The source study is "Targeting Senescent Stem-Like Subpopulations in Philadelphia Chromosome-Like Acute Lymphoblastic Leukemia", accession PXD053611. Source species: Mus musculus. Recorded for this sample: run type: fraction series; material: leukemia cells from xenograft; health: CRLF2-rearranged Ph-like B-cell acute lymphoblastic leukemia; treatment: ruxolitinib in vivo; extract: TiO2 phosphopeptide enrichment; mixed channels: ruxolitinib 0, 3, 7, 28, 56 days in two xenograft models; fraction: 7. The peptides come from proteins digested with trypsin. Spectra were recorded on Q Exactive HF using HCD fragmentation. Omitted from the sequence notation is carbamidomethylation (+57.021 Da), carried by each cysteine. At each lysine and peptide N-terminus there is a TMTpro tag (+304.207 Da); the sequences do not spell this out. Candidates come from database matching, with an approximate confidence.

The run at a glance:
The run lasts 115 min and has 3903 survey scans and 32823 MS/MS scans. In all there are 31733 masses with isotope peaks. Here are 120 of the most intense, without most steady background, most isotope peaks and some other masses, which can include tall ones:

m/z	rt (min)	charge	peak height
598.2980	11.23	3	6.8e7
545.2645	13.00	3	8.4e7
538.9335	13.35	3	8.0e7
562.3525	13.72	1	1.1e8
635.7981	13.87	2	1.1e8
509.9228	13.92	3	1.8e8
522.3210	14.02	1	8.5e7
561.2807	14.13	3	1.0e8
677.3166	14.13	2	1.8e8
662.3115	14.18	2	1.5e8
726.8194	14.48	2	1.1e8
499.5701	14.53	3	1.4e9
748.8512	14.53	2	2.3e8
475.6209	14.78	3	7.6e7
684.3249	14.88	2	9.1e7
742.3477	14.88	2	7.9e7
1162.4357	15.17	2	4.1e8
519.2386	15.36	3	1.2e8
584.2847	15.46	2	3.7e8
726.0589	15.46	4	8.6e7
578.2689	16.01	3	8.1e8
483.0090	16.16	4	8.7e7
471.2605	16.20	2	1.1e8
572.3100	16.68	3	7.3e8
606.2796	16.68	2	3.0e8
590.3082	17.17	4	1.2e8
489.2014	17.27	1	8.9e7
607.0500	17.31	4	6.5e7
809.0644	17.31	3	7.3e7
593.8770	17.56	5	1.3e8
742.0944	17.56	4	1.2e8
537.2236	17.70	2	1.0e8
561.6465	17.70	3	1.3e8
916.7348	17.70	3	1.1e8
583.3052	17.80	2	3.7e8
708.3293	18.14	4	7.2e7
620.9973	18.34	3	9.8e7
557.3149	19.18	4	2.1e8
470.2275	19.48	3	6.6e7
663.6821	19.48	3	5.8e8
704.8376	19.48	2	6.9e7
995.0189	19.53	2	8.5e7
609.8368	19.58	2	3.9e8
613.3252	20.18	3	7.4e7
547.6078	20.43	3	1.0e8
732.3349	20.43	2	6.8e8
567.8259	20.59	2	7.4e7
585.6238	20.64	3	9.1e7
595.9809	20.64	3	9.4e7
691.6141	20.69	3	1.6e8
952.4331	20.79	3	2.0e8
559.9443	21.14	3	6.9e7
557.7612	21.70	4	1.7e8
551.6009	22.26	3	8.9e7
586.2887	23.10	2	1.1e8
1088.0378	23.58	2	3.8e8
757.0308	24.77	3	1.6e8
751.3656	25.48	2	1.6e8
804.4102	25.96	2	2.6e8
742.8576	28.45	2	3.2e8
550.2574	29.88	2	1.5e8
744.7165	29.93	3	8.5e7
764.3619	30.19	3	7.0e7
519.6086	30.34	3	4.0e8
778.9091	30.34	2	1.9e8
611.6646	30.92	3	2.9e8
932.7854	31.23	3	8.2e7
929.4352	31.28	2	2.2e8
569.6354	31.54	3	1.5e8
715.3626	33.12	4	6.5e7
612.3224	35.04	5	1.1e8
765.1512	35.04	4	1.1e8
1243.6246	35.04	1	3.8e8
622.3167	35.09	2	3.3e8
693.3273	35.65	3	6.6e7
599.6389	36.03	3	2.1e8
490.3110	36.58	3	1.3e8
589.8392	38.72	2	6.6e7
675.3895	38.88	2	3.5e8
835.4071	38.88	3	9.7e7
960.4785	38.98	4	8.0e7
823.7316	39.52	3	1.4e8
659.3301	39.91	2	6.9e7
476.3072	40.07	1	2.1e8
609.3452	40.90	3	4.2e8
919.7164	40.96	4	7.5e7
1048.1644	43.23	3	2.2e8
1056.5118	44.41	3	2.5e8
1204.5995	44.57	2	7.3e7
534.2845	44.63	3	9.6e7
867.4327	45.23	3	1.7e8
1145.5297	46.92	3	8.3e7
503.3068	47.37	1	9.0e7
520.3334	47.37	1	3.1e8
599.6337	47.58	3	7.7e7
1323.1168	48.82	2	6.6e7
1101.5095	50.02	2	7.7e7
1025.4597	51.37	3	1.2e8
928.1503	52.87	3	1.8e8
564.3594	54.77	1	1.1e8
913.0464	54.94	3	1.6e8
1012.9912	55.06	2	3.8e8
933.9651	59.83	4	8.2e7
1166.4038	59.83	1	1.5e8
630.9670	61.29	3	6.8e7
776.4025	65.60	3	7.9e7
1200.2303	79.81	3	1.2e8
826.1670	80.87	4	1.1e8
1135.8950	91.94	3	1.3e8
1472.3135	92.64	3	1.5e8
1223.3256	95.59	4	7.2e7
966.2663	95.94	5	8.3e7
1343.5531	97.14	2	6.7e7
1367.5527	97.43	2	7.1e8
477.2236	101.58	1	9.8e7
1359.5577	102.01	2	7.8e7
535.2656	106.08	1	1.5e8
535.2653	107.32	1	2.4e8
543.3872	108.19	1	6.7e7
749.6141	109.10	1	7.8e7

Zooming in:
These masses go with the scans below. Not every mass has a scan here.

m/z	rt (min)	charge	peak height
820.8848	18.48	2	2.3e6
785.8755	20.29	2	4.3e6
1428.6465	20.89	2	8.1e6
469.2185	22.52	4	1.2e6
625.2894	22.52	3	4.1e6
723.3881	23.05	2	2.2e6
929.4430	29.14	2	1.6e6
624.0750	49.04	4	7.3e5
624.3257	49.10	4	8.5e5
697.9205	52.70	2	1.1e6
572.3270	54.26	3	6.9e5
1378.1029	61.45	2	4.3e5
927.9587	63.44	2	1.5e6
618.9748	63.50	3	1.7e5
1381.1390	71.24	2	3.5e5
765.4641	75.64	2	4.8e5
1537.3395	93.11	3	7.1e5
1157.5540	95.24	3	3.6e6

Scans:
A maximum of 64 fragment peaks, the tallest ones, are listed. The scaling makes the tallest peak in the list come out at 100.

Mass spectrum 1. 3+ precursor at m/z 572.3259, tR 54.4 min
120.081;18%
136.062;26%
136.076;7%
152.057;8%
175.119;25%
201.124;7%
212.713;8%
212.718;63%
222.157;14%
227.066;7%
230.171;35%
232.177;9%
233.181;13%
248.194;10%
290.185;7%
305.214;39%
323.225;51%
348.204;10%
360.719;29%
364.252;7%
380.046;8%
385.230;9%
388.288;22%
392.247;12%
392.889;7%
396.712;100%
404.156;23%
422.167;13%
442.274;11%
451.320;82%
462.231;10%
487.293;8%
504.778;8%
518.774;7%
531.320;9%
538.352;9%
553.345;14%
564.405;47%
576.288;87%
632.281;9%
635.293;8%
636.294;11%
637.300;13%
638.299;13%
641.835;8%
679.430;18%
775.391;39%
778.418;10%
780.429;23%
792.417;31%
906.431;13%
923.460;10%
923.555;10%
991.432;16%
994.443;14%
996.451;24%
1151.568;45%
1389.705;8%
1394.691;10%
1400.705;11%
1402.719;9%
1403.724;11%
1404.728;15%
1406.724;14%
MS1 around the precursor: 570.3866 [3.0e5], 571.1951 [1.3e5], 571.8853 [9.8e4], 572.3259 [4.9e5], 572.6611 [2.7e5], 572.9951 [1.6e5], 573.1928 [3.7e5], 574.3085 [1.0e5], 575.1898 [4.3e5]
Peak annotations: b4++ 396.712, b7++ 576.288, y1 451.320, y2 564.405, b7 1151.568, b4-NH3 775.391, tag ion 305.214, b4 792.417, y3 679.430, b5-NH3 906.431, b1 392.247, b5++ 462.231, y5 923.555, b5 923.460, b2-NH3 531.320, b6++ 518.774, a1 364.252
Best match: SREDMIDIK
Chance of being right: 99%

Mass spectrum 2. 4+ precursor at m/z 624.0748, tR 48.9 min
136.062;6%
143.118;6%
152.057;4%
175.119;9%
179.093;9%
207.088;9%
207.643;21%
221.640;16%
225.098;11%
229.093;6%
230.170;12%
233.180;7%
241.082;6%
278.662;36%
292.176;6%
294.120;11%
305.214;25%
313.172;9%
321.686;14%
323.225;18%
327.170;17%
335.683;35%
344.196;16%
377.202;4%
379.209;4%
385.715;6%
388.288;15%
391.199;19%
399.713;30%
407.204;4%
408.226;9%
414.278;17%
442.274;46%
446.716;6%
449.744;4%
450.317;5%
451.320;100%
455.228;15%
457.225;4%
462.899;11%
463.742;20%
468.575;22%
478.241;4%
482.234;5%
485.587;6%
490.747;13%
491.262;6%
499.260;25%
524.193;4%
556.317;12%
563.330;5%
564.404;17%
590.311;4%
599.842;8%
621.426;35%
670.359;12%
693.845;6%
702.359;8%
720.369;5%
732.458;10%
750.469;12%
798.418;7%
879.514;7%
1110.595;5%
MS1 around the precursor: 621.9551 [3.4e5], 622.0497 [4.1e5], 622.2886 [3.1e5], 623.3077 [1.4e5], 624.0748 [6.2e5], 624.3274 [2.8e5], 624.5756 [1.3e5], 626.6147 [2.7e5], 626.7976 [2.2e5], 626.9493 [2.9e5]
Peak annotations: y1 451.320, b1 442.274, b2++ 278.662, b3++ 335.683, y3 621.426, b4++ 399.713, b6++ 499.260, tag ion 305.214, b5++ 463.742, b4-NH3++ 391.199, y2 564.404, b3-NH3++ 327.170, a1 414.278, b1++ 221.640, b5-NH3++ 455.228, b6-NH3++ 490.747, b3 670.359, b2 556.317, y4 750.469, int HS 225.098, y4-H2O 732.458, int HS-H2O 207.088, b10-H3PO4++ 702.359, y8-H2O++ 599.842, y5 879.514, b4 798.418, int NN 229.093, b7 1110.595, b8-H3PO4++ 590.311
Best match: HNNQQALS[+79.9663]HSIEEGLK
Chance of being right: 55%
Other possibilities: HNNQQALSHS[+79.9663]IEEGLK (confidence 40%)
The doubt is over which residue is modified.

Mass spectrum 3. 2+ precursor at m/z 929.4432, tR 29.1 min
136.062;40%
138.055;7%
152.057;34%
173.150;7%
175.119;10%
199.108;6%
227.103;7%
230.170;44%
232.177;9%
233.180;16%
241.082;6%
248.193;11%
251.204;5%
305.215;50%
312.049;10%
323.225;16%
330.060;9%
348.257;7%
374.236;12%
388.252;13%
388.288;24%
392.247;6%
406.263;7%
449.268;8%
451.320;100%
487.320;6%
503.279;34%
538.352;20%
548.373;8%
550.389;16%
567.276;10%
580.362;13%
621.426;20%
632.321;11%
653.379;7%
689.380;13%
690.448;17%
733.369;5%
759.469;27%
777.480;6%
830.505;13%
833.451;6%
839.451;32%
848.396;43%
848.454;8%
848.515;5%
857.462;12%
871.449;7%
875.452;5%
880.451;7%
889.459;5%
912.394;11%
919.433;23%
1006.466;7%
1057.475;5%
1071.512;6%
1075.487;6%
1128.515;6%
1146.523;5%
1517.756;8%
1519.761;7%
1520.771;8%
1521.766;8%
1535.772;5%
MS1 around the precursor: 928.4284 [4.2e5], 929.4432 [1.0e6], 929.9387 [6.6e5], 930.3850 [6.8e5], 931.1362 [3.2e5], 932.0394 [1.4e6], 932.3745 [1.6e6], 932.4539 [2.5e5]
Peak annotations: y1 451.320, tag ion 305.215, b5-CH4SO 848.396, b2-CH4SO 503.279, b6-CH4SO 919.433, y3 621.426, y4-H3PO4 690.448, y2 550.389, b3-CH4SO 632.321, b5 912.394, b2 567.276, b7-CH4SO 1006.466, precursor-H3PO4++ 880.451, y5-H3PO4 777.480, y6-H3PO4 848.515, y5 875.452, b4-CH4SO 733.369
Best match: M[+15.9949]DETDASS[+79.9663]AVK
Chance of being right: 90%
Other possibilities: M[+15.9949]DETDAS[+79.9663]SAVK (confidence 10%)
The doubt is over which residue is modified.

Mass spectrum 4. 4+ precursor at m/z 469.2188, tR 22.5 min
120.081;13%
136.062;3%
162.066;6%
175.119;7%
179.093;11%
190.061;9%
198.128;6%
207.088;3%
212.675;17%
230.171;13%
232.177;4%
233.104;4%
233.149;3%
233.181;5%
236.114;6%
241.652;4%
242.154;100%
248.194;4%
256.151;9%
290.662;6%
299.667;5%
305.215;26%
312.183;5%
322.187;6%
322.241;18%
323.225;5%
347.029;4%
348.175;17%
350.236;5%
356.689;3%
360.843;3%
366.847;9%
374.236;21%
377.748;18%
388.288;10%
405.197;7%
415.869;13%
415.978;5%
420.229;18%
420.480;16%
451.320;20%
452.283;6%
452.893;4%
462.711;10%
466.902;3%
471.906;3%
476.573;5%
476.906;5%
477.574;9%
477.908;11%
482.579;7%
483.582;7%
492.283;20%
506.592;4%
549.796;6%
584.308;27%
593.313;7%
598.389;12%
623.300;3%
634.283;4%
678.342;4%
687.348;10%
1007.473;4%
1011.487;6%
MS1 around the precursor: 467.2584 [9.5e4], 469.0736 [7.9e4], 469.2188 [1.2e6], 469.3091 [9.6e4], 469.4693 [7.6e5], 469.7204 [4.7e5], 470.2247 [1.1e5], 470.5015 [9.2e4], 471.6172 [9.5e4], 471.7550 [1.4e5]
Peak annotations: y7-H3PO4++ 584.308, tag ion 305.215, y5++ 492.283, y1 451.320, y3++ 377.748, imm. F 120.081, y2 598.389, b2-H3PO4++ 256.151, y6++ 549.796
Best match: S[+79.9663]HS[+79.9663]DNDRFK
Chance of being right: 99%

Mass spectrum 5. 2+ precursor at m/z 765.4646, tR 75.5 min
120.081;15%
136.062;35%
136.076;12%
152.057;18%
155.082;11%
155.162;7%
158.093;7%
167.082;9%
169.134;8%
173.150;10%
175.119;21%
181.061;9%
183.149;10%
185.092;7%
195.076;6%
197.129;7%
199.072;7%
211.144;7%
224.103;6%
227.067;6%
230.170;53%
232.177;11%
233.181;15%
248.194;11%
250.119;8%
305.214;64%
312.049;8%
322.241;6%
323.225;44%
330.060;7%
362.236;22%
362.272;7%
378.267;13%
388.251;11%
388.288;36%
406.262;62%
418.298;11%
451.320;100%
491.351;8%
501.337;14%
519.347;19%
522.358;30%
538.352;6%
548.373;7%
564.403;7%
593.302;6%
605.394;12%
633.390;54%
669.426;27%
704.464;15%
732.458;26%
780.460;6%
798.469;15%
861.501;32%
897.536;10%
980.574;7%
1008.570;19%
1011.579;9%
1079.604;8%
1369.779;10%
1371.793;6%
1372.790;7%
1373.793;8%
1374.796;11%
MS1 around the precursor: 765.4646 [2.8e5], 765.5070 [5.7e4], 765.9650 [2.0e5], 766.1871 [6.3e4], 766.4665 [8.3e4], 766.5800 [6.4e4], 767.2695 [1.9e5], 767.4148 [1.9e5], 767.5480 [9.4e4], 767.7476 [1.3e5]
Peak annotations: y1 451.320, tag ion 305.214, b1 406.262, b3 633.390, b5 861.501, y2 522.358, y3 669.426, b4 732.458, b2 519.347, b6 1008.570, imm. F 120.081, y4 798.469, a4 704.464, b2-H2O 501.337, a1 378.267, a3 605.394, y5 897.536, y6 1011.579, b7 1079.604, a2 491.351, a6 980.574, y4-H2O 780.460
Best match: TINVEFAK
Chance of being right: 99%

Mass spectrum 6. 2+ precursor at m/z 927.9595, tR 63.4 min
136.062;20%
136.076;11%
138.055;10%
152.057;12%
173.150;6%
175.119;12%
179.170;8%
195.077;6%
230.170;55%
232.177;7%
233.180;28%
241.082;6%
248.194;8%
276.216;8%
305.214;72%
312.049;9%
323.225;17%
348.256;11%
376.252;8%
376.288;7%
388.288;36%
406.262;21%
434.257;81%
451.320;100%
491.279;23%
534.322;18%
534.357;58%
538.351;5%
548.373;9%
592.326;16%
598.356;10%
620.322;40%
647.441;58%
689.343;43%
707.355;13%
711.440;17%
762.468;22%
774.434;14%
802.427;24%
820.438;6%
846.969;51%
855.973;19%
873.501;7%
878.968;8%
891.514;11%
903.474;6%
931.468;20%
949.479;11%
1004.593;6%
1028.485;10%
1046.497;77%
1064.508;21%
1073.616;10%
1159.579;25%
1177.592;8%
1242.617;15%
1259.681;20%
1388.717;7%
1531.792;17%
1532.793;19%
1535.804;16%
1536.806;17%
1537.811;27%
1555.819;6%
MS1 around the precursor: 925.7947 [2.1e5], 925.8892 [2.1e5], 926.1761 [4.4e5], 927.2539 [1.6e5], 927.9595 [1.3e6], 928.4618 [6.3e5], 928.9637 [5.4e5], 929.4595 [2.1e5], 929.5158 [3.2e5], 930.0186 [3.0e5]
Peak annotations: y1 451.320, b1 434.257, b7-H3PO4 1046.497, tag ion 305.214, y3-CH4SO 647.441, y2-CH4SO 534.357, b4-H3PO4 689.343, b3 620.322, b8-H3PO4 1159.579, b5-H3PO4 802.427, b2 491.279, y4-CH4SO 762.468, a1 406.262, b6-H3PO4 931.468, y3 711.440, a3 592.326, y5-CH4SO 891.514, y2 598.356, precursor-H3PO4++ 878.968, y6-CH4SO 1004.593
Best match: EGES[+79.9663]LEDLM[+15.9949]K
Chance of being right: 99%

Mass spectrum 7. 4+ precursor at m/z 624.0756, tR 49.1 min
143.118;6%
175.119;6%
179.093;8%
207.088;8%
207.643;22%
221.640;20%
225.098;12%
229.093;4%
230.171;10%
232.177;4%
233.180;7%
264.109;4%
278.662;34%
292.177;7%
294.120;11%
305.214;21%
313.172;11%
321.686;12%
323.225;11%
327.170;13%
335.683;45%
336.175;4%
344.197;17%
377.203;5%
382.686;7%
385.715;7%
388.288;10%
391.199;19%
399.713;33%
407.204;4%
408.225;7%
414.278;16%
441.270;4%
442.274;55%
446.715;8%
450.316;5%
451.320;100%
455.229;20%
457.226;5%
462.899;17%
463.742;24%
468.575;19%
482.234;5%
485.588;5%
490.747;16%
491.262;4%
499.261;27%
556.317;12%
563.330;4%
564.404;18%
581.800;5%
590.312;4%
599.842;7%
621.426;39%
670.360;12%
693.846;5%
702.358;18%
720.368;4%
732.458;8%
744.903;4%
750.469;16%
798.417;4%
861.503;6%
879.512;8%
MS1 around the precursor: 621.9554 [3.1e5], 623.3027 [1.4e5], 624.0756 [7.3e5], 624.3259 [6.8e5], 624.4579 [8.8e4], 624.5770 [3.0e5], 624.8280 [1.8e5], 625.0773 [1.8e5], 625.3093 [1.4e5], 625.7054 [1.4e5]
Peak annotations: y1 451.320, b1 442.274, b3++ 335.683, y3 621.426, b2++ 278.662, b4++ 399.713, b6++ 499.261, b5++ 463.742, tag ion 305.214, b5-NH3++ 455.229, b1++ 221.640, b4-NH3++ 391.199, b10-H3PO4++ 702.358, y2 564.404, a1 414.278, y4 750.469, b6-NH3++ 490.747, b3-NH3++ 327.170, int HS 225.098, b3 670.360, b2 556.317, y4-H2O 732.458, y5 879.512, int HS-H2O 207.088, y8-H2O++ 599.842, y5-H2O 861.503, int NN 229.093, b8-H3PO4++ 590.312, b4 798.417
Best match: HNNQQALS[+79.9663]HSIEEGLK
Chance of being right: 70%
Other possibilities: HNNQQALSHS[+79.9663]IEEGLK (confidence 30%)
The doubt is over which residue is modified.

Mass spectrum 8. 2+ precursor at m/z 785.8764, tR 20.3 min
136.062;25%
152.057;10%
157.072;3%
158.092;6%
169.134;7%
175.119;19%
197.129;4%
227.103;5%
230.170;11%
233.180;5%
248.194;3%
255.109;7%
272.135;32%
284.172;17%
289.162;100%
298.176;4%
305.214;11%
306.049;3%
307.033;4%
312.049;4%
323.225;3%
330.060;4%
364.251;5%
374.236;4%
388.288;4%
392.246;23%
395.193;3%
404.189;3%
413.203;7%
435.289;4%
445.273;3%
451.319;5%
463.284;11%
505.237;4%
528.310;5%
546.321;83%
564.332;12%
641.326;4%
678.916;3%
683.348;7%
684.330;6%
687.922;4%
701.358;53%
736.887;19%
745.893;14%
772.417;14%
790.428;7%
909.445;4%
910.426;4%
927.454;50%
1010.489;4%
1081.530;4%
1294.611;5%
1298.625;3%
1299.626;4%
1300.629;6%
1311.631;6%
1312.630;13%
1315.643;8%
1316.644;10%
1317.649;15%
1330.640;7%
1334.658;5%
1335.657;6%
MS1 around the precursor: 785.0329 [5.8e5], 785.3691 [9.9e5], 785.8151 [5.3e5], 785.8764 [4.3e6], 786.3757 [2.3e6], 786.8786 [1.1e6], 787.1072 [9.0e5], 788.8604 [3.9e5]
Peak annotations: y2 289.162, b3-H3PO4 546.321, y6 701.358, y8 927.454, y2-NH3 272.135, b1 392.246, precursor-H3PO4++ 736.887, y1 175.119, b5-H3PO4 772.417, tag ion 305.214, b2 463.284, y6-H2O 683.348, int PVTD 413.203, int PV-CO 169.134, y6-NH3 684.330, y1-NH3 158.092, int PE 227.103, a1 364.251, y9-H3PO4 1010.489, int PVT 298.176, y4 505.237, int PV 197.129, a2 435.289, y8-NH3 910.426, y8-H2O 909.445, y10-H3PO4 1081.530, y3 404.189, b2-H2O 445.273
Best match: SAT[+79.9663]PEPVTDNR
Chance of being right: 99%

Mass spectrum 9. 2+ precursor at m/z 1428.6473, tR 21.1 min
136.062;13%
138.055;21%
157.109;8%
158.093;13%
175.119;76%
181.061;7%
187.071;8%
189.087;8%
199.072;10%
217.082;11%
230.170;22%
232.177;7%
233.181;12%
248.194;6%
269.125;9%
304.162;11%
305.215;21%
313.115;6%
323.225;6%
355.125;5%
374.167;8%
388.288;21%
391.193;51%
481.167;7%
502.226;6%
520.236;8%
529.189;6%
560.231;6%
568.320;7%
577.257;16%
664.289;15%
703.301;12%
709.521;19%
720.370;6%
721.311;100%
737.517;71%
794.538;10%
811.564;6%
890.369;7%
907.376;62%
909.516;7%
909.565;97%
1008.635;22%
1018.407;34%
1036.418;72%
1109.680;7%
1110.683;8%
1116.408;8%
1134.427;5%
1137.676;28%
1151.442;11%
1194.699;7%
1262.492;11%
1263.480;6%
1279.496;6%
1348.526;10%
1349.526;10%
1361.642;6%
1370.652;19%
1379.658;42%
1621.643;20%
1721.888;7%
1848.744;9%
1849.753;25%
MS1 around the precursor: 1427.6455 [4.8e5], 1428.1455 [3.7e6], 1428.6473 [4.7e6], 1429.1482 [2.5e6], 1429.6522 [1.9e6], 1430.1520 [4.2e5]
Peak annotations: y7 721.311, b3 909.565, y1 175.119, y10 1036.418, b1 737.517, y9 907.376, y3 391.193, y10-H2O 1018.407, b5 1137.676, y18-H3PO4 isotope 1849.753, b4 1008.635, tag ion 305.215, a1 709.521, y5 577.257, y6 664.289, y1-NH3 158.093, y7-H2O 703.301, y11 1151.442, y2 304.162, int ES 217.082, y13-H3PO4 isotope 1349.526, int ES-H2O 199.072, y13-H3PO4 1348.526, b2 794.538, y18-H3PO4 1848.744, y1-H2O 157.109, int ES-CO 189.087, int EG 187.071, y3-NH3 374.167, y4 520.236, a5 isotope 1110.683, a5 1109.680, b11-H3PO4 1721.888, b6 1194.699, y5-NH3 560.231, y4-H2O 502.226, y12 1279.496, y11-NH3 1134.427
Best match: KGDVEGSQS[+79.9663]QDEGEGSGESER via the M+1 peak
Chance of being right: 75%
Other possibilities: KGDVEGS[+79.9663]QSQDEGEGSGESER via the M+1 peak (confidence 25%)
The doubt is over which residue is modified.

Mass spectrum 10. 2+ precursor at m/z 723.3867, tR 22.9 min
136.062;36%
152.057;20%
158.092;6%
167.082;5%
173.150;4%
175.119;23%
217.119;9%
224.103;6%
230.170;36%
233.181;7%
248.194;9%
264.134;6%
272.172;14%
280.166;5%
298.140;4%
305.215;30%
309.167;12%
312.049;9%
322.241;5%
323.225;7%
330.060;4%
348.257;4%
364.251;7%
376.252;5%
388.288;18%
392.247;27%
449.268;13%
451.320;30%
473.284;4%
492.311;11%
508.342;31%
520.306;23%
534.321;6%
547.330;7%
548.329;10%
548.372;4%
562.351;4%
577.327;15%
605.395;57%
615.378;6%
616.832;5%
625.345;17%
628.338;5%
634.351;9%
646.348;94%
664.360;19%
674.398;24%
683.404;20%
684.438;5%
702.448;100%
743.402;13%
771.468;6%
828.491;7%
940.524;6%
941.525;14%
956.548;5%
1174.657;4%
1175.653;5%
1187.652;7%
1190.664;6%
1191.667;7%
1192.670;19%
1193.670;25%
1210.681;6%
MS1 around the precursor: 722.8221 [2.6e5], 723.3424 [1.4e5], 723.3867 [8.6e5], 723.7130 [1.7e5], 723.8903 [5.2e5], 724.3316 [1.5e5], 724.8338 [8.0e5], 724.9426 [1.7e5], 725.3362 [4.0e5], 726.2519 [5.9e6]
Peak annotations: y4 702.448, b5-H3PO4 646.348, y3 605.395, y2 508.342, y1 451.320, tag ion 305.215, b1 392.247, precursor-H3PO4++ 674.398, b3 520.306, b4 577.327, b6-H3PO4 743.402, b2 449.268, a3 492.311, y6-H3PO4 828.491, a1 364.251, y5-H3PO4 771.468, y4-H2O 684.438, y8-H3PO4 956.548
Best match: SGAGS[+79.9663]PPGK
Chance of being right: 99%

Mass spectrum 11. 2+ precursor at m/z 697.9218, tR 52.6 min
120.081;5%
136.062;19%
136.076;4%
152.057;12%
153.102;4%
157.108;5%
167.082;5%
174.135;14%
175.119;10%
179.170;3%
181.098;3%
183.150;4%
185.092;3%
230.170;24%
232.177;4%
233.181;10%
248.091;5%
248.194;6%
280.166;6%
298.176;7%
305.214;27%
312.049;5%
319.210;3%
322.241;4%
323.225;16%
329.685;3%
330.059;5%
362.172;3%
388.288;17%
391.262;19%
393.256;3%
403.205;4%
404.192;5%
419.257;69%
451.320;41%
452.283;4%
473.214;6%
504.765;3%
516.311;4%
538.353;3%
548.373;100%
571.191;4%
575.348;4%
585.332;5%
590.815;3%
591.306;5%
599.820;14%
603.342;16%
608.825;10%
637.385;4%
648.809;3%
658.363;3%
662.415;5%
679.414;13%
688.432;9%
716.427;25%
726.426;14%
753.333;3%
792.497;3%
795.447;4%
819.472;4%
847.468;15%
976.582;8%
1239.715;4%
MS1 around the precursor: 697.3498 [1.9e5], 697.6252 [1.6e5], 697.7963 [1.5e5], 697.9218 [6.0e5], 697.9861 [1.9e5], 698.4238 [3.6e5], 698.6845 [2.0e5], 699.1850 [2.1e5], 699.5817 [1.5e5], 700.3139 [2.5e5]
Peak annotations: y2 548.373, b1 419.257, y1 451.320, tag ion 305.214, b4 716.427, a1 391.262, b3 603.342, b5 847.468, y3 679.414, a4 688.432, y6 976.582, int PSL 298.176, int PSL-H2O 280.166, int PS-H2O 167.082, b3-H2O 585.332, a5 819.472, b2 516.311, a3 575.348, int PS 185.092, y4 792.497
Best match: NPSLMPK
Chance of being right: 99%

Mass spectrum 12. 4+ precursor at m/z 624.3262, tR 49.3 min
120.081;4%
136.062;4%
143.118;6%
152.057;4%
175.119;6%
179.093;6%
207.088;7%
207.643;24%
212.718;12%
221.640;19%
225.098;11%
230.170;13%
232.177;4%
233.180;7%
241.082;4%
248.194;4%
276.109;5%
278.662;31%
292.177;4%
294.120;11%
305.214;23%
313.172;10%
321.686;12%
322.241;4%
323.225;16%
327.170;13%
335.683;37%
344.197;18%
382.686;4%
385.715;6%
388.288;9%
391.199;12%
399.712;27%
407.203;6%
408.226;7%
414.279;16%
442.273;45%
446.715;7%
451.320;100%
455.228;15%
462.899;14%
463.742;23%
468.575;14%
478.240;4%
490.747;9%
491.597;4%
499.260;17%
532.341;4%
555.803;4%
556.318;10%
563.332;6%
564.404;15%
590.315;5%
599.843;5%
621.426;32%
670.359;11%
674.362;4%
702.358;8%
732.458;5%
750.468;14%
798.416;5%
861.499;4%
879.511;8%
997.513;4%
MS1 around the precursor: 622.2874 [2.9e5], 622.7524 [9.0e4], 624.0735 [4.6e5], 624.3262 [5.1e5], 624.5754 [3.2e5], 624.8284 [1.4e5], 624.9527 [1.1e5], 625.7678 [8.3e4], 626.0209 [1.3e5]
Peak annotations: y1 451.320, b1 442.273, b3++ 335.683, y3 621.426, b2++ 278.662, b4++ 399.712, tag ion 305.214, b5++ 463.742, b1++ 221.640, b6++ 499.260, a1 414.279, y2 564.404, b5-NH3++ 455.228, y4 750.468, b3-NH3++ 327.170, b4-NH3++ 391.199, int HS 225.098, b3 670.359, b2 556.318, b6-NH3++ 490.747, y5 879.511, b10-H3PO4++ 702.358, int HS-H2O 207.088, y8-H2O++ 599.843, b8-H3PO4++ 590.315, b4 798.416, y4-H2O 732.458, y5-H2O 861.499, b7++ 555.803, b6 997.513
Best match: HNNQQALS[+79.9663]HSIEEGLK via the M+1 peak
Chance of being right: 70%
Other possibilities: HNNQQALSHS[+79.9663]IEEGLK via the M+1 peak (confidence 30%)
The doubt is over which residue is modified.

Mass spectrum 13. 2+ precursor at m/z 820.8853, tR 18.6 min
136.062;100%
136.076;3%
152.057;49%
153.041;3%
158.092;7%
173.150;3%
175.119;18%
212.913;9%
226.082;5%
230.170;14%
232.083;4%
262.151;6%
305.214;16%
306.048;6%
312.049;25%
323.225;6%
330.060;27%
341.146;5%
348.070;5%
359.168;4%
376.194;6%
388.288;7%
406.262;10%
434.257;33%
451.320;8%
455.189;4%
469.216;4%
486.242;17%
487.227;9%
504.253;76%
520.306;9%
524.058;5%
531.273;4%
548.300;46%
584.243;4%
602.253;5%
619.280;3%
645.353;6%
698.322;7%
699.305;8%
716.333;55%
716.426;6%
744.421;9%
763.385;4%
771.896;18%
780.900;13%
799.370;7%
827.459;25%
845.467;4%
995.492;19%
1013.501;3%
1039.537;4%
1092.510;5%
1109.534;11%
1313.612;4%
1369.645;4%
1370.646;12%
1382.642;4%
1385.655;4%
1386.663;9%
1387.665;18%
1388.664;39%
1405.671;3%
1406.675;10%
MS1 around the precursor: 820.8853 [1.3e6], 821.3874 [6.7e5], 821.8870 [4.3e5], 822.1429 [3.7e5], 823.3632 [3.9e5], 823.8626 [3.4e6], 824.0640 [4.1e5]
Peak annotations: y4 504.253, y6 716.333, b2 548.300, b1 434.257, b5-H3PO4 827.459, y9-H3PO4 995.492, precursor-H3PO4++ 771.896, y1 175.119, y4-H2O 486.242, tag ion 305.214, y10-H3PO4 1109.534, a1 406.262, y4-NH3 487.227, b4 744.421, a2 520.306, y6-NH3 699.305, y7-H3PO4 799.370, y1-NH3 158.092, y6-H2O 698.322, a4 716.426, y2 262.151, b3 645.353, y3 376.194, y5-NH3 602.253, int PDQ 341.146, y3-NH3 359.168, int PDQN 455.189, b7-H3PO4 1039.537, b2-NH3 531.273, y5 619.280
Best match: ENPVT[+79.9663]PDQNSR
Chance of being right: 99%

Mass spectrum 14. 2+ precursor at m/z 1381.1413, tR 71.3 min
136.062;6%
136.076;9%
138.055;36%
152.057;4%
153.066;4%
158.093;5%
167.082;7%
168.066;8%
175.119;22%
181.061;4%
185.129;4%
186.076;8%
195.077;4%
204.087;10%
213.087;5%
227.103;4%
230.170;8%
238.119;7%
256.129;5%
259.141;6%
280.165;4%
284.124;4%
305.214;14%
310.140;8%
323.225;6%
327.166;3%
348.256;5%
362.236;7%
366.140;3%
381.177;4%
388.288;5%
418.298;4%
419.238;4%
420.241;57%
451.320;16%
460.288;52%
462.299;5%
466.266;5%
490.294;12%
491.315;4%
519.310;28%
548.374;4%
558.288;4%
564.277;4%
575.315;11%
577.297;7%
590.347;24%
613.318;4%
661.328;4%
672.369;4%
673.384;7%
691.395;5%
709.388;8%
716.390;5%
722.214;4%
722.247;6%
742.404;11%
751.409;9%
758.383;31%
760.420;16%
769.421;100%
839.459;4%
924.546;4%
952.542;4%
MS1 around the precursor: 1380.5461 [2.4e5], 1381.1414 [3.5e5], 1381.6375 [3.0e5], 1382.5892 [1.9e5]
Peak annotations: y7 769.421, b1 420.241, y4 460.288, b2 519.310, b3 590.347, y1 175.119, b5-H3PO4 760.420, tag ion 305.214, y5 575.315, y7-H2O 751.409, int PPD 310.140, b4-H2O 673.384, y2-NH3 259.141, int PD 213.087, y1-NH3 158.093, b4 691.395, a2 491.315, int PPDA 381.177, y6 672.369, y5-NH3 558.288, int AL 185.129, int PDA 284.124
Best match: DVATS[+79.9663]PISPTENNTT[+79.9663]PPDALTR
Chance of being right: 50%
Other possibilities: DVATS[+79.9663]PIS[+79.9663]PTENNTTPPDALTR (confidence 20%); DVATSPIS[+79.9663]PTENNTT[+79.9663]PPDALTR (confidence 5%); DVATS[+79.9663]PISPT[+79.9663]ENNTTPPDALTR (confidence 5%); other (confidence 20%)
The doubt is over which residue is modified.

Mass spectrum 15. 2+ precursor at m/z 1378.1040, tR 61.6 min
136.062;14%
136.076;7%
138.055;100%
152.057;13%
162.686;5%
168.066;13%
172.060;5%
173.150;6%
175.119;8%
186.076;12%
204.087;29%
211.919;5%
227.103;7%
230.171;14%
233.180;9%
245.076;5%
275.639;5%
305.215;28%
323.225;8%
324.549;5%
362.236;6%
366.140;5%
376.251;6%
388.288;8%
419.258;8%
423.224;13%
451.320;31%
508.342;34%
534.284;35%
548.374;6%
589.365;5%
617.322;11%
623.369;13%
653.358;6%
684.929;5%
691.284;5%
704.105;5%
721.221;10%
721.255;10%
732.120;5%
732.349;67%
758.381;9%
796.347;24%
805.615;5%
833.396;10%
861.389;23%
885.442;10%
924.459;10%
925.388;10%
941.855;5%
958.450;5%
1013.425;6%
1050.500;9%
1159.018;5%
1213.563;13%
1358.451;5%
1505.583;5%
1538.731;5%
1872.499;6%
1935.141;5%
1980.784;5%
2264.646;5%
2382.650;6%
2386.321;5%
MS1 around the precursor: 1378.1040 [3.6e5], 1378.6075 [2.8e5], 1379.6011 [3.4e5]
Peak annotations: b4-CH4SO 732.349, b2 534.284, y2 508.342, y1 451.320, tag ion 305.215, b4 796.347, b5-CH4SO 861.389, y3 623.369, int PPLD 423.224, y9-H3PO4 1213.563, b3-CH4SO 617.322, y6 924.459, b5 925.388, y8-H3PO4 1050.500, b1 419.258, imm. Y 136.076, b6-CH4SO 958.450, y12-H3PO4 1538.731
Best match: NDM[+15.9949]DEPPPLDYGS[+79.9663]GEDDGK
Chance of being right: 99%

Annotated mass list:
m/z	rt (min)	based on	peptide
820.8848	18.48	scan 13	ENPVT[+79.9663]PDQNSR
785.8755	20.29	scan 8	SAT[+79.9663]PEPVTDNR
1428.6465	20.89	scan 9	KGDVEGSQS[+79.9663]QDEGEGSGESER via the M+1 peak (site uncertain)
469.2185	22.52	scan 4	S[+79.9663]HS[+79.9663]DNDRFK
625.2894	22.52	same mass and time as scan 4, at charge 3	S[+79.9663]HS[+79.9663]DNDRFK
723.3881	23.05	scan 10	SGAGS[+79.9663]PPGK
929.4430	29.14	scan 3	M[+15.9949]DETDASS[+79.9663]AVK (site uncertain)
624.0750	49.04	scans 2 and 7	HNNQQALS[+79.9663]HSIEEGLK (site uncertain)
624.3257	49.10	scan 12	HNNQQALS[+79.9663]HSIEEGLK via the M+1 peak (site uncertain)
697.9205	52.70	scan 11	NPSLMPK
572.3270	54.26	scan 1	SREDMIDIK
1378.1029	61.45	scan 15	NDM[+15.9949]DEPPPLDYGS[+79.9663]GEDDGK
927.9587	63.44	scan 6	EGES[+79.9663]LEDLM[+15.9949]K
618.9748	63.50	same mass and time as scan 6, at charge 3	EGES[+79.9663]LEDLM[+15.9949]K
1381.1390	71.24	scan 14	DVATS[+79.9663]PISPTENNTT[+79.9663]PPDALTR (only a guess)
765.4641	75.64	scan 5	TINVEFAK
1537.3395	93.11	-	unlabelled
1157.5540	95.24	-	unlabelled